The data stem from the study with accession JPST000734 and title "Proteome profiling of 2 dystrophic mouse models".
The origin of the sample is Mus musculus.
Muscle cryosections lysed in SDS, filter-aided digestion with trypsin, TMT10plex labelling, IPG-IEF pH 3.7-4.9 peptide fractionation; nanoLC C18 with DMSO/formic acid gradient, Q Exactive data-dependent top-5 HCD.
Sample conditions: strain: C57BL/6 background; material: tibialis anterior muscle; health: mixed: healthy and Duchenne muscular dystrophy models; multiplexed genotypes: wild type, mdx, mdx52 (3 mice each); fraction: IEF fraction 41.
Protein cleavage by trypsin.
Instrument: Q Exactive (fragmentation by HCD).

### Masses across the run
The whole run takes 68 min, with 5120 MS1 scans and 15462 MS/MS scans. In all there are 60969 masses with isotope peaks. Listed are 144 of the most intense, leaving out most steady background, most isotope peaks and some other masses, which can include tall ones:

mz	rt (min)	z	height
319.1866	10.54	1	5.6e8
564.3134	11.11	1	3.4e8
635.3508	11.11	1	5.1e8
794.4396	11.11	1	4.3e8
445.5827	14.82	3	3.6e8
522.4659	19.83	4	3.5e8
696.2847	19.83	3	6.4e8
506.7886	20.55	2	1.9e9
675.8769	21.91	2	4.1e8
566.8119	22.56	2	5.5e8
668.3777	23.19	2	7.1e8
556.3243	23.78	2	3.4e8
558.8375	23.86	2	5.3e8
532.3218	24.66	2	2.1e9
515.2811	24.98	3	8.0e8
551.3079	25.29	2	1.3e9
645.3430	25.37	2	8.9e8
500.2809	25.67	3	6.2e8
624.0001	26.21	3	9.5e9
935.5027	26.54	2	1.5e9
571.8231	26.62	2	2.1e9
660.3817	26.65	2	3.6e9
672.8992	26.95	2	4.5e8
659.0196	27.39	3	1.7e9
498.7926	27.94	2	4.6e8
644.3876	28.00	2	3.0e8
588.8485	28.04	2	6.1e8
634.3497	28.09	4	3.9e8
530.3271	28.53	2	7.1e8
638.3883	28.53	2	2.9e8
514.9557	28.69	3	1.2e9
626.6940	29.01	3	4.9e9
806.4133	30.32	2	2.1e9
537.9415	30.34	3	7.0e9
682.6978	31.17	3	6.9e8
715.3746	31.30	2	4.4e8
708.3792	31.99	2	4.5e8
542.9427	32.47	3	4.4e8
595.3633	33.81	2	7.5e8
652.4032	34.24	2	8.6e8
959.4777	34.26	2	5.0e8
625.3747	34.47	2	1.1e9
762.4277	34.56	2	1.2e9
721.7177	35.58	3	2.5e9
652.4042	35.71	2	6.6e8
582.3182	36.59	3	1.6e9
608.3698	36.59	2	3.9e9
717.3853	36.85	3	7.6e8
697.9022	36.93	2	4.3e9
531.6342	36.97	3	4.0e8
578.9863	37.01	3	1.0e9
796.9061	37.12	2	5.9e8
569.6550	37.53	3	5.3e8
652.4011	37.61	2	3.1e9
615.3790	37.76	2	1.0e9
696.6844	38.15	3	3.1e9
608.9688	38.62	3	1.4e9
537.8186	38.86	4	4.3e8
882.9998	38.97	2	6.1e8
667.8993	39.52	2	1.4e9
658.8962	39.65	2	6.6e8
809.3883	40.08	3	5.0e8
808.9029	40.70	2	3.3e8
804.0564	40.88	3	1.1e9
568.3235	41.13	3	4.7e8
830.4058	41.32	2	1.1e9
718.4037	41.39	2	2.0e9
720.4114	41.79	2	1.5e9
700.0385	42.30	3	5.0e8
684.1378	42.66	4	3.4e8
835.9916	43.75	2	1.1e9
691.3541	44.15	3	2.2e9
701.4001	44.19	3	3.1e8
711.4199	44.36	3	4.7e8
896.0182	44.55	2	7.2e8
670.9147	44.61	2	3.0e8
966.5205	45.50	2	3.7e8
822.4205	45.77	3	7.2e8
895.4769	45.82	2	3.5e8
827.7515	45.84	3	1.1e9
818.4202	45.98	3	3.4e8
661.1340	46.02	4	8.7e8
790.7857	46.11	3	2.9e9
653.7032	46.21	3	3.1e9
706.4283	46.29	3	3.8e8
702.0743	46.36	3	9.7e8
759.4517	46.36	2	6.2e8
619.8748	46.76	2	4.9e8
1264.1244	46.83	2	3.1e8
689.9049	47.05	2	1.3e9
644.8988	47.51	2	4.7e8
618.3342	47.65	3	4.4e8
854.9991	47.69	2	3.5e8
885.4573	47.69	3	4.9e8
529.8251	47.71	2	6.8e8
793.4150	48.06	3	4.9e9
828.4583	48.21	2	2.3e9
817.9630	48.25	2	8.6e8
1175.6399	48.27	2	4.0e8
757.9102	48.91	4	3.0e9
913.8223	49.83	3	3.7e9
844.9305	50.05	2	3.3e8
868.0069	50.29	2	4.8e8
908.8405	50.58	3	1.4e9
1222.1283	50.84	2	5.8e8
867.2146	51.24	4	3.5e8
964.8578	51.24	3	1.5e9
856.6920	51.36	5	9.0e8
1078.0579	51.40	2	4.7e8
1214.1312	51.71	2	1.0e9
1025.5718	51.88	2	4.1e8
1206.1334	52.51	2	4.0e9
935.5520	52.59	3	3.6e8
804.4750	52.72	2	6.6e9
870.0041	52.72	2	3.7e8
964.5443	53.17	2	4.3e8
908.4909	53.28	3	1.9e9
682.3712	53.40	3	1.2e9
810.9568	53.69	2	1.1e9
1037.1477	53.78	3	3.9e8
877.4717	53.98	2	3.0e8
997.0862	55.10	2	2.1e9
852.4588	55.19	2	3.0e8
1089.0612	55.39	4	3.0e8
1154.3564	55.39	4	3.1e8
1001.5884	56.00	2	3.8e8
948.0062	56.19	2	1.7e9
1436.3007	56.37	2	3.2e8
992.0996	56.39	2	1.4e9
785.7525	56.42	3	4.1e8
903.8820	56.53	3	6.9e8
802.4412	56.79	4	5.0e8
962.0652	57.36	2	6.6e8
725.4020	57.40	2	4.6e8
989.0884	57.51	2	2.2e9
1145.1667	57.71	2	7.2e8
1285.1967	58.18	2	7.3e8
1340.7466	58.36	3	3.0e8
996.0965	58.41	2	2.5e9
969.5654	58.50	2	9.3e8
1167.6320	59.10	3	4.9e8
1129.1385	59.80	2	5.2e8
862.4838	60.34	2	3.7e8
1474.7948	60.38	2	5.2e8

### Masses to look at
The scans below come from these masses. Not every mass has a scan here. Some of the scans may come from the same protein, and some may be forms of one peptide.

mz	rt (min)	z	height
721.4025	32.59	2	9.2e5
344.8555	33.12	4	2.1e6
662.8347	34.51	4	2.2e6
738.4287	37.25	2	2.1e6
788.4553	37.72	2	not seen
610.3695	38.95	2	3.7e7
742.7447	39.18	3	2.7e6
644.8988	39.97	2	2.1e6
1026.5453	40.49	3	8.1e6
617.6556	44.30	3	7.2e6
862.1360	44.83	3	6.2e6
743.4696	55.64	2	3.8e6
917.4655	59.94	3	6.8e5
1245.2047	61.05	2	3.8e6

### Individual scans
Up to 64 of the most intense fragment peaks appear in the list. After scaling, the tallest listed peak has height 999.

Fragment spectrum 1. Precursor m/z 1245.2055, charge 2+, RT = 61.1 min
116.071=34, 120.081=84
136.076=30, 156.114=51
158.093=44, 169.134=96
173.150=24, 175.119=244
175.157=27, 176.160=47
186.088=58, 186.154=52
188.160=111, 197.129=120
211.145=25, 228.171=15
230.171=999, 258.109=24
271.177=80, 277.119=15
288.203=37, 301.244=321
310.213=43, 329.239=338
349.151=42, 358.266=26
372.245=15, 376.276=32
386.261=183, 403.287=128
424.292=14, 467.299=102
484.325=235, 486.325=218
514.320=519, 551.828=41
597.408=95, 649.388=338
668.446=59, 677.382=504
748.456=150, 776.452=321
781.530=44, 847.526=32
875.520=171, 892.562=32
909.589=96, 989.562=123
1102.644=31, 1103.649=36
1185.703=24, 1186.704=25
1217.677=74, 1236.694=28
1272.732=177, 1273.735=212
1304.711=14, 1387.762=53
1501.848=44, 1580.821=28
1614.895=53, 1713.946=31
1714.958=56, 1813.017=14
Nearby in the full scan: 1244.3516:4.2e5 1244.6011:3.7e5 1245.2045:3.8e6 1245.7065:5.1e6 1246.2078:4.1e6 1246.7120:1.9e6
Peptide: [TMT6plex]-VGQYVVNLDSFEQLALPVLR
Match confidence: firm
Protein: Cancer-related nucleoside-triphosphatase homolog (Ntpcr, Q9CQA9)
Peaks accounted for: F immonium (120.081); Y immonium (136.076); y1-17 (158.093); internal PV-28 (169.134); y1 (175.119); internal GQ (186.088); internal PV (197.129); internal LP (211.145); whole tag (230.171); internal EQ (258.109); y2-17 (271.177); internal FE (277.119); y2 (288.203); a1 (301.244); internal LPV (310.213); b1 (329.239); internal GQY (349.151); a2 (358.266); b2 (386.261); y4-17 (467.299); y4 (484.325); a3 (486.325); b3 (514.320); y5 (597.408); a4 (649.388); y6 (668.446); b4 (677.382); a5 (748.456); b5 (776.452); y7 (781.530); a6 (847.526); b6 (875.520); y8-17 (892.562); y8 (909.589); b7 (989.562); b8 (1102.644); b8 isotope (1103.649); y10 (1185.703); y10 isotope (1186.704); b9 (1217.677); parent-17^2 (1236.694); y11 (1272.732); y11 isotope (1273.735); b10 (1304.711); y12 (1387.762); b12 (1580.821); y14 (1614.895); y15 (1713.946); y15 isotope (1714.958); y16 (1813.017)

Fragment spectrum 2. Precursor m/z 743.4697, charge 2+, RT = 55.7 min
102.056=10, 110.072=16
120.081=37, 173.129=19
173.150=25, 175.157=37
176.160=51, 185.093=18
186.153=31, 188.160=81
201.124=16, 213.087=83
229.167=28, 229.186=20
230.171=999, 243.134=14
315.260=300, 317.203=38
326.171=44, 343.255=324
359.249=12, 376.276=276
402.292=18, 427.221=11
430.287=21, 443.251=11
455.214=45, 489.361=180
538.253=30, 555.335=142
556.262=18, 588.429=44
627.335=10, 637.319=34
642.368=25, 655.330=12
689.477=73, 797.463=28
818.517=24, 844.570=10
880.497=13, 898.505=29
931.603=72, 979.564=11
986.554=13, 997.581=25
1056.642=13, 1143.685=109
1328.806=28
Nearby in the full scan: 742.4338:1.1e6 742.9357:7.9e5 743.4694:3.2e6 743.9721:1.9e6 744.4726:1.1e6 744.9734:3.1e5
Peptide: [TMT6plex]-LPDLETVIK[TMT6plex]
Match confidence: firm
Protein: Deoxyribonuclease-2-alpha (Dnase2, P56542)
Peaks accounted for: E immonium (102.056); internal TV-28 (173.129); internal PD-28 (185.093); internal TV (201.124); internal PD (213.087); whole tag (230.171); internal LE (243.134); a1 (315.260); internal PDL (326.171); b1 (343.255); y1-17 (359.249); y1 (376.276); internal LETV (443.251); internal PDLE (455.214); y2 (489.361); b3 (555.335); internal PDLET (556.262); y3 (588.429); internal PDLETV (655.330); y4 (689.477); b5 (797.463); y5 (818.517); b6-18 (880.497); b6 (898.505); y6 (931.603); b7-18 (979.564); b7 (997.581); y8 (1143.685)

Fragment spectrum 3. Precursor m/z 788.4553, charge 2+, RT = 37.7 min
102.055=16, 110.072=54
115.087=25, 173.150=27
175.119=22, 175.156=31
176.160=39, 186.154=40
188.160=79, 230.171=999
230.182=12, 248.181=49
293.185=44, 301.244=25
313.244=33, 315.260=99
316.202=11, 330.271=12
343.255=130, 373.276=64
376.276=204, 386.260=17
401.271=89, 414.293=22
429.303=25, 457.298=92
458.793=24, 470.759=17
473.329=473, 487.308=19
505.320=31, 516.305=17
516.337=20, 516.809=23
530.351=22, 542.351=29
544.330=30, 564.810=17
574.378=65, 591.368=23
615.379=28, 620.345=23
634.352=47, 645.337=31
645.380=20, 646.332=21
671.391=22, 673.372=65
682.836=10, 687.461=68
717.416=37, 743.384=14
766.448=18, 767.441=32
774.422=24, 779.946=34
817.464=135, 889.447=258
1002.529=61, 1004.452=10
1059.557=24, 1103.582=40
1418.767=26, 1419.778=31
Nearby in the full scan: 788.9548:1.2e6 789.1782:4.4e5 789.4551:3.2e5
Peptide: [TMT6plex]-LNSETDITPK[TMT6plex]
Match confidence: firm
Protein: Myoferlin (Myof, Q69ZN7)
Peaks accounted for: E immonium (102.055); whole tag (230.171); a1 (315.260); b1 (343.255); y1 (376.276); a2 (429.303); b2 (457.298); y2 (473.329); a3 (516.337); b3 (544.330); y3 (574.378); a4 (645.380); b4 (673.372); y4 (687.461); b5 (774.422); parent-17^2 (779.946); b6 (889.447); b7 (1002.529); b8 (1103.582)

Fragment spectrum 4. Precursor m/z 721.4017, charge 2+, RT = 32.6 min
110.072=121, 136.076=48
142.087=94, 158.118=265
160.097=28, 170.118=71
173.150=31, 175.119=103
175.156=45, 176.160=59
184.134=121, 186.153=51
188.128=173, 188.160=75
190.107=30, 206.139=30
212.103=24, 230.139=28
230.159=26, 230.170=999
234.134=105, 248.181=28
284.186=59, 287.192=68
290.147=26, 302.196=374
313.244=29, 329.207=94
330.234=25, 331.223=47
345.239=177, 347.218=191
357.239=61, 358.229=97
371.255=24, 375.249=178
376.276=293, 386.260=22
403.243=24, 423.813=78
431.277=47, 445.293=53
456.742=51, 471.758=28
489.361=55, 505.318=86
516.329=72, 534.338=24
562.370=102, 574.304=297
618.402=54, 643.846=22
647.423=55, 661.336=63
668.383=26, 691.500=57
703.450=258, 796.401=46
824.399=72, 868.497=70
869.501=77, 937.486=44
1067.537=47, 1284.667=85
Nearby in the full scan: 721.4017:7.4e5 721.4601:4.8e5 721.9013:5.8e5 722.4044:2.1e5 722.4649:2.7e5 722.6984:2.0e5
Peptide: [TMT6plex]-GATDSYIEK[TMT6plex]
Match confidence: firm
Protein: DNA-directed RNA polymerase III subunit RPC2 (Polr3b, P59470)
Peaks accounted for: Y immonium (136.076); whole tag (230.170); b1 (287.192); a2 (330.234); b2 (358.229); y1 (376.276); y2 (505.318); b4 (574.304); y3 (618.402); b5 (661.336); a6 (796.401); b6 (824.399); y5 (868.497); y5 isotope (869.501); b7 (937.486)

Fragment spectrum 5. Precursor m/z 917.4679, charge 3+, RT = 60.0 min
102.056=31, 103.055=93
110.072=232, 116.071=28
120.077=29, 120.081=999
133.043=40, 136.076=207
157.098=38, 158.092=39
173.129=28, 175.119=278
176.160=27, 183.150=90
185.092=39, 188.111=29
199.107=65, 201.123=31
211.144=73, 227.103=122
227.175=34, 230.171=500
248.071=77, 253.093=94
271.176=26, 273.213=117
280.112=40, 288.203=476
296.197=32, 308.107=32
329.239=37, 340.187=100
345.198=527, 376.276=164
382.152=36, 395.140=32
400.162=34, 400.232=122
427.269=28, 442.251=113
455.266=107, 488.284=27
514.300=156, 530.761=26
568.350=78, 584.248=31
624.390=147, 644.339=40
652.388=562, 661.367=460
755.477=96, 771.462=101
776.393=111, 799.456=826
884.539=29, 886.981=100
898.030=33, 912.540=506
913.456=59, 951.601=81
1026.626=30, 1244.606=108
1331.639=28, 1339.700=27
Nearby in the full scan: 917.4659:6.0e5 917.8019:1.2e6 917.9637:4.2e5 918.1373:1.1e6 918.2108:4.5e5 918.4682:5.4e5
Peptide: [TMT6plex]-DPPLFLISC[Carbamidomethyl]FSPSFHDFPELR
Match confidence: firm
Protein: Immunity-related GTPase family M protein 3 (Igtp, Q9DCE9)
Peaks accounted for: E immonium (102.056); H immonium (110.072); F immonium (120.081); C(cam) immonium (133.043); internal SP-28 (157.098); y1-17 (158.092); internal IS-28 (173.129); y1 (175.119); internal PL-28 (183.150); internal SP (185.092); internal PE-28 (199.107); internal IS (201.123); internal PL (211.144); internal PE (227.103); internal LI (227.175); whole tag (230.171); internal SC[Carbamidomethyl] (248.071); internal HD (253.093); y2-17 (271.176); internal C[Carbamidomethyl]F-28 (280.112); y2 (288.203); internal C[Carbamidomethyl]F (308.107); internal PEL (340.187); b1 (345.198); internal SC[Carbamidomethyl]F (395.140); internal FHD (400.162); b2 (442.251); internal PPLF (455.266); y4 (514.300); y8^2 (530.761); internal PPLFL (568.350); internal PSFHD (584.248); a4 (624.390); y5-17 (644.339); b4 (652.388); y5 (661.367); a5 (771.462); y6 (776.393); b5 (799.456); b6 (912.540); y7 (913.456); y10 (1244.606); y11 (1331.639)

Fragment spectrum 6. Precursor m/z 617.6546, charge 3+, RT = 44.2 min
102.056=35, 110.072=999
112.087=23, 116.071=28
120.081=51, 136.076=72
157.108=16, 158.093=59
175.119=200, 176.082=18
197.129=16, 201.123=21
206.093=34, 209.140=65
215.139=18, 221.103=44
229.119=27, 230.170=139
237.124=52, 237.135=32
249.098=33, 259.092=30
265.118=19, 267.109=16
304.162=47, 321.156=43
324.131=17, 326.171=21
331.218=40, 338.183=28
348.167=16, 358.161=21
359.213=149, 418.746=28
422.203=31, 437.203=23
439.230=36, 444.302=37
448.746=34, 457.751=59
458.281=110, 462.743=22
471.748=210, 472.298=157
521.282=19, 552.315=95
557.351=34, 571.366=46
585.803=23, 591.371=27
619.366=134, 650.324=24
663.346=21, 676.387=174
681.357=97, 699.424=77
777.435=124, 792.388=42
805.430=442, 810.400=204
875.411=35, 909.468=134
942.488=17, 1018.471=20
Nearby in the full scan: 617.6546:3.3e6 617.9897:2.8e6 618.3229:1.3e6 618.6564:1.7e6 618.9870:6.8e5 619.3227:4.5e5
Peptide: [TMT6plex]-ELFGEHVEEITYR
Match confidence: firm
Protein: Nuclear prelamin A recognition factor (Narf, Q9CYQ7)
Peaks accounted for: E immonium (102.056); H immonium (110.072); R-17 immonium (112.087); F immonium (120.081); Y immonium (136.076); y1-18 (157.108); y1-17 (158.093); y1 (175.119); internal IT-18 (197.129); internal VE-28 (201.123); internal HV-28 (209.140); internal IT (215.139); internal VE (229.119); whole tag (230.170); internal TY-28 (237.124); internal HV (237.135); internal EH-18 (249.098); internal EE (259.092); internal TY (265.118); internal EH (267.109); y2-17 (321.156); internal GEH (324.131); a1 (331.218); y2 (338.183); internal VEE (358.161); b1 (359.213); y3-17 (422.203); y3 (439.230); a2 (444.302); b6-18^2 (462.743); b6^2 (471.748); b2 (472.298); b7^2 (521.282); y4 (552.315); b8^2 (585.803); a3 (591.371); b3 (619.366); b9^2 (650.324); y5-18 (663.346); b4 (676.387); y5 (681.357); a5 (777.435); y6-18 (792.388); b5 (805.430); y6 (810.400); y7 (909.468); b6 (942.488)

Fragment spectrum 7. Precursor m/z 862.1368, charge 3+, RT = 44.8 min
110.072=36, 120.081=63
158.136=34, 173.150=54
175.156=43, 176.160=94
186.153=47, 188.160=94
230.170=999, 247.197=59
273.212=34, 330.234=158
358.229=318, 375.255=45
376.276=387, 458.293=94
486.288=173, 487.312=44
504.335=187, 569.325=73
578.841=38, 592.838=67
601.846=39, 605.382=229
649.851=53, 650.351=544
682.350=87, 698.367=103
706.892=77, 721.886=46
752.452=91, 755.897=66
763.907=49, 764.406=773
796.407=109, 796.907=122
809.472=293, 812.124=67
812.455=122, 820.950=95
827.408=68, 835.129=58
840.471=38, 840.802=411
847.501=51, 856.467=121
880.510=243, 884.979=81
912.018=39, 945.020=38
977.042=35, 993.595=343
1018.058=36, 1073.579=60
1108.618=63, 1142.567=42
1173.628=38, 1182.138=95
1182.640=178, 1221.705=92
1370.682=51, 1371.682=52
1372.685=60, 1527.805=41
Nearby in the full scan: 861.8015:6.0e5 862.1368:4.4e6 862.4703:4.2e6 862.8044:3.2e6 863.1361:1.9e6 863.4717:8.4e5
Peptide: [TMT6plex]-QQM[Oxidation]EEK[TMT6plex]DLDIAGFTQK[TMT6plex]
Match confidence: firm
Protein: Unconventional myosin-XVIIIa (Myo18a, A0A4Y5WWJ7)
Peaks accounted for: F immonium (120.081); whole tag (230.170); a1 (330.234); b1 (358.229); y1 (376.276); a2 (458.293); b2 (486.288); y2-17 (487.312); y2 (504.335); b3-64 (569.325); y3 (605.382); b7^2 (682.350); b4-64 (698.367); y4 (752.452); b9^2 (796.407); b9^2 isotope (796.907); y5 (809.472); b5-64 (827.408); parent-64^3 (840.802); y11^2 (847.501); parent-17^3 (856.467); y6 (880.510); y12^2 (912.018); y7 (993.595); y8 (1108.618); y9 (1221.705); b9-64 (1527.805)

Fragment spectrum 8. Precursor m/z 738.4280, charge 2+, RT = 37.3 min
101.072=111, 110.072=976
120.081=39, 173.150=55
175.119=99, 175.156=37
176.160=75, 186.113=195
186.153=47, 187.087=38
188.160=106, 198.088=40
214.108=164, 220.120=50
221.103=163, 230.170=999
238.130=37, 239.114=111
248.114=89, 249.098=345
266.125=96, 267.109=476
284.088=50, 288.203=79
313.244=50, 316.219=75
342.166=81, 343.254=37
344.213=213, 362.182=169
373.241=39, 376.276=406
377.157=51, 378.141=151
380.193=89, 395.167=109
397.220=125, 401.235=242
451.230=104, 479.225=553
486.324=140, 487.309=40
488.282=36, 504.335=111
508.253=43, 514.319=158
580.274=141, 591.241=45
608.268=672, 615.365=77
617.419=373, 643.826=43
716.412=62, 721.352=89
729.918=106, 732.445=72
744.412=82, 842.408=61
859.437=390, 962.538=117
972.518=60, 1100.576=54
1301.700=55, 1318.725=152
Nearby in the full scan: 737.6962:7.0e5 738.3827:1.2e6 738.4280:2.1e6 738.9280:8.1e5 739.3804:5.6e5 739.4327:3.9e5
Peptide: [TMT6plex]-NGLTEDLQK[TMT6plex]
Match confidence: firm
Protein: Uncharacterized protein CXorf38 homolog (Q8C5K5)
Peaks accounted for: Q immonium (101.072); whole tag (230.170); a1 (316.219); b1 (344.213); a2 (373.241); y1 (376.276); b2 (401.235); a3 (486.324); y2-17 (487.309); y2 (504.335); b3 (514.319); b4 (615.365); y3 (617.419); a5 (716.412); parent-17^2 (729.918); y4 (732.445); b5 (744.412); b6-17 (842.408); b6 (859.437); y6 (962.538); b7 (972.518); b8 (1100.576)

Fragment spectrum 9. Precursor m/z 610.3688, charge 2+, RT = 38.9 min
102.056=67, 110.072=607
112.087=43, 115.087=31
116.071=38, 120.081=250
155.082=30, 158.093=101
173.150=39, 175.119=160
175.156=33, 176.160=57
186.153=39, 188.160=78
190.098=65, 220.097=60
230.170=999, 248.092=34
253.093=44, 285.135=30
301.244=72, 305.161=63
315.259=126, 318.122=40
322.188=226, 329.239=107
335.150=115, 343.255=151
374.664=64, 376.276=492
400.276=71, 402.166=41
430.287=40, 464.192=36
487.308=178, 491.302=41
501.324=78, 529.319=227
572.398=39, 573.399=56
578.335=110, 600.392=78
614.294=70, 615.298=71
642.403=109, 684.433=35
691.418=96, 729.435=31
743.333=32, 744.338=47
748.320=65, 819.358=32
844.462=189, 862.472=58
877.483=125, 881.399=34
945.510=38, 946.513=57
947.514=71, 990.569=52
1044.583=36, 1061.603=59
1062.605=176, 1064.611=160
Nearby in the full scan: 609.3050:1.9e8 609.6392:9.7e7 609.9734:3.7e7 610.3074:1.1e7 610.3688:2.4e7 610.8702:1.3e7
Peptide: [TMT6plex]-LGELSDK[TMT6plex]
Match confidence: firm
Protein: Clathrin interactor 1 (Clint1, Q99KN9)
Peaks accounted for: E immonium (102.056); whole tag (230.170); a1 (315.259); b1 (343.255); y1 (376.276); b2 (400.276); y2 (491.302); a3 (501.324); b3 (529.319); y3 (578.335); b4 (642.403); y4 (691.418); b5 (729.435); b6 (844.462); y6 (877.483)
Likely interfering peptide: [TMT6plex]-VTGLTEDHEYEFR, charge 3, m/z 608.97; its peaks: y1 (175.119); y2 (322.188); b2 (430.287); b3 (487.308); b4 (600.392); y4 (614.294); y5 (743.333); b7 (945.510)

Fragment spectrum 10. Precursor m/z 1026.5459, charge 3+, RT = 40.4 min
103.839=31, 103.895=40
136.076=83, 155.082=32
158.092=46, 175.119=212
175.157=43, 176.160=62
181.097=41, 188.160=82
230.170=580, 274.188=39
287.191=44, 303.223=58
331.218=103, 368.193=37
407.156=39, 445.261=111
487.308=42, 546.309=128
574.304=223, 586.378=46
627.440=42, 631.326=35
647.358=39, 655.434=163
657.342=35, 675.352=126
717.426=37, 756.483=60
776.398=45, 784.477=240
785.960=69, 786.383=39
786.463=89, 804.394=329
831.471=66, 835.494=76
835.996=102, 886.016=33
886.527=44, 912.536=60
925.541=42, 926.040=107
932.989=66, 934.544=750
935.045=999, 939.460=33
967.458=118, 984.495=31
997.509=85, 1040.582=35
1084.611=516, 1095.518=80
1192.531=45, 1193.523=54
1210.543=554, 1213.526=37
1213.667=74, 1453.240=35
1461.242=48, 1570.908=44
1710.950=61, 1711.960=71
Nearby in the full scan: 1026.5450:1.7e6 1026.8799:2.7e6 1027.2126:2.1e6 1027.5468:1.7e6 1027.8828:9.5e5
Peptide: [TMT6plex]-TNETEYQDPTVK[TMT6plex]EPGVNTTLQVR
Match confidence: firm
Protein: Calcium uptake protein 2, mitochondrial (Micu2, Q8CD10)
Peaks accounted for: Y immonium (136.076); internal PG (155.082); y1-17 (158.092); y1 (175.119); whole tag (230.170); y2 (274.188); a1 (303.223); b1 (331.218); internal PGVN (368.193); internal YQD (407.156); b2 (445.261); internal K[TMT6plex]E (487.308); a3 (546.309); b3 (574.304); internal VK[TMT6plex]E (586.378); a4 (647.358); internal PTVK[TMT6plex] (655.434); b4-18 (657.342); b4 (675.352); y6 (717.426); a5 (776.398); internal PTVK[TMT6plex]E (784.477); y12^2 (785.960); b5-18 (786.383); y12^2 isotope (786.463); b5 (804.394); y7 (831.471); y13^2 (835.494); y13^2 isotope (835.996); y14^2 (886.016); y15-18^2 (925.541); b12^2 (932.989); y15^2 (934.544); y15^2 isotope (935.045); a6 (939.460); b6 (967.458); b13^2 (997.509); y10 (1084.611); b7 (1095.518); b8-18 (1192.531); b8-17 (1193.523); b8 (1210.543); y12 (1570.908)

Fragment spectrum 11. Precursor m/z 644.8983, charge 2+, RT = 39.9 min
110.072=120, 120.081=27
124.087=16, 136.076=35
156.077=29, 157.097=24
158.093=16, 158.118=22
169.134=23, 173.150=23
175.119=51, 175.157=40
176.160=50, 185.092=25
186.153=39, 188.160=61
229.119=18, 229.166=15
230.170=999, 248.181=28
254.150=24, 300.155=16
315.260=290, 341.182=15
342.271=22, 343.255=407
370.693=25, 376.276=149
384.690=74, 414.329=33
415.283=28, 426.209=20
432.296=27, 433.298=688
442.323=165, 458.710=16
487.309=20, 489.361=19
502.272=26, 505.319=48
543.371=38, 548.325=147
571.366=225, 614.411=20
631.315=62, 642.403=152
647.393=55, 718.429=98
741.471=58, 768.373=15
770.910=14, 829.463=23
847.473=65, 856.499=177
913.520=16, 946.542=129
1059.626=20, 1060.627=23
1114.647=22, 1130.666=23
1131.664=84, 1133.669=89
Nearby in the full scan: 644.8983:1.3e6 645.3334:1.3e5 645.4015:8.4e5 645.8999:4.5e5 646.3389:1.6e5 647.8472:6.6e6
Peptide: [TMT6plex]-IVEAVDGK[TMT6plex]
Match confidence: tentative
Lower-ranked matches: [TMT6plex]-LVEAVDGK[TMT6plex] - tentative
Protein: Procollagen galactosyltransferase 1 (Colgalt1, Q8K297) (or a close relative)
Fragments explained for the first candidate: internal VE (229.119); whole tag (230.170); internal VEA (300.155); a1 (315.260); b1 (343.255); y1 (376.276); a2 (414.329); y2 (433.298); b2 (442.323); a3 (543.371); y3 (548.325); b3 (571.366); a4 (614.411); b4 (642.403); y4 (647.393); y5 (718.429); b5 (741.471); y6-18 (829.463); y6 (847.473); b6 (856.499); b7 (913.520); y7 (946.542)

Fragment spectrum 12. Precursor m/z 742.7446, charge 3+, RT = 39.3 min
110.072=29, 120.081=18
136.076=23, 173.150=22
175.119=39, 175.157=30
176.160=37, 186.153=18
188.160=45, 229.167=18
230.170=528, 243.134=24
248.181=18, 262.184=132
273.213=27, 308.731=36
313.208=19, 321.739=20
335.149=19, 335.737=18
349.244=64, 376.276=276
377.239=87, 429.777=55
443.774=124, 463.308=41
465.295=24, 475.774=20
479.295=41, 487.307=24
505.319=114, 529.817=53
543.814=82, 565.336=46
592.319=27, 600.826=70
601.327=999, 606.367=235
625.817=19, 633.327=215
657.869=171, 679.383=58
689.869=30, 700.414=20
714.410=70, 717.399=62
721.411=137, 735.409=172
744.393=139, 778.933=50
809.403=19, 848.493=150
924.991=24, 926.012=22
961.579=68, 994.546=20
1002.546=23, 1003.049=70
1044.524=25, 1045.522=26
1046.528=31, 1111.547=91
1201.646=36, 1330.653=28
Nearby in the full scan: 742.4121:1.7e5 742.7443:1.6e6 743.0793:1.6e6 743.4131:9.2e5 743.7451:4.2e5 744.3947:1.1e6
Peptide: [TMT6plex]-M[Oxidation]K[TMT6plex]SEAEDILETEK[TMT6plex]
Match confidence: firm
Protein: Plasminogen receptor (KT) (Plgrkt, Q9D3P8)
Peaks accounted for: whole tag (230.170); y1 (376.276); b4^2 (475.774); y2-18 (487.307); y2 (505.319); y3 (606.367); b7^2 (633.327); b8^2 (689.869); y4-18 (717.399); parent-64^3 (721.411); y4 (735.409); y5 (848.493); y6 (961.579); b7-64 (1201.646)

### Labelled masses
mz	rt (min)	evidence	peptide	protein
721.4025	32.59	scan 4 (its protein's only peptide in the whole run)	[TMT6plex]-GATDSYIEK[TMT6plex]	Polr3b (rests on one peptide)
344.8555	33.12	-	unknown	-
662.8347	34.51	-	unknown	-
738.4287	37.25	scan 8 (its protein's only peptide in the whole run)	[TMT6plex]-NGLTEDLQK[TMT6plex]	Uncharacterized protein CXorf38 homolog (Q8C5K5) (rests on one peptide)
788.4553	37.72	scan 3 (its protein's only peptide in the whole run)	[TMT6plex]-LNSETDITPK[TMT6plex]	Myof (rests on one peptide)
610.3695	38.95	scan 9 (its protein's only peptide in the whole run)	[TMT6plex]-LGELSDK[TMT6plex]	Clint1 (rests on one peptide)
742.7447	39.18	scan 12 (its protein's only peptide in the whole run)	[TMT6plex]-M[Oxidation]K[TMT6plex]SEAEDILETEK[TMT6plex]	Plgrkt (rests on one peptide)
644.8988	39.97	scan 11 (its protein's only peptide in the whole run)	[TMT6plex]-IVEAVDGK[TMT6plex] (I or L uncertain)	Colgalt1 (or a close relative) (rests on one peptide)
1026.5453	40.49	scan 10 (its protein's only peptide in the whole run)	[TMT6plex]-TNETEYQDPTVK[TMT6plex]EPGVNTTLQVR	Micu2 (rests on one peptide)
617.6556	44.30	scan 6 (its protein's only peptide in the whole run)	[TMT6plex]-ELFGEHVEEITYR	Narf (rests on one peptide)
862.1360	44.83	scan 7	[TMT6plex]-QQM[Oxidation]EEK[TMT6plex]DLDIAGFTQK[TMT6plex]	Myo18a
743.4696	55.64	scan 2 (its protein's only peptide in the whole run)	[TMT6plex]-LPDLETVIK[TMT6plex]	Dnase2 (rests on one peptide)
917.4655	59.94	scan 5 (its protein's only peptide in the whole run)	[TMT6plex]-DPPLFLISC[Carbamidomethyl]FSPSFHDFPELR	Igtp (rests on one peptide)
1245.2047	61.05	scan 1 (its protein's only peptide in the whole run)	[TMT6plex]-VGQYVVNLDSFEQLALPVLR	Ntpcr (rests on one peptide)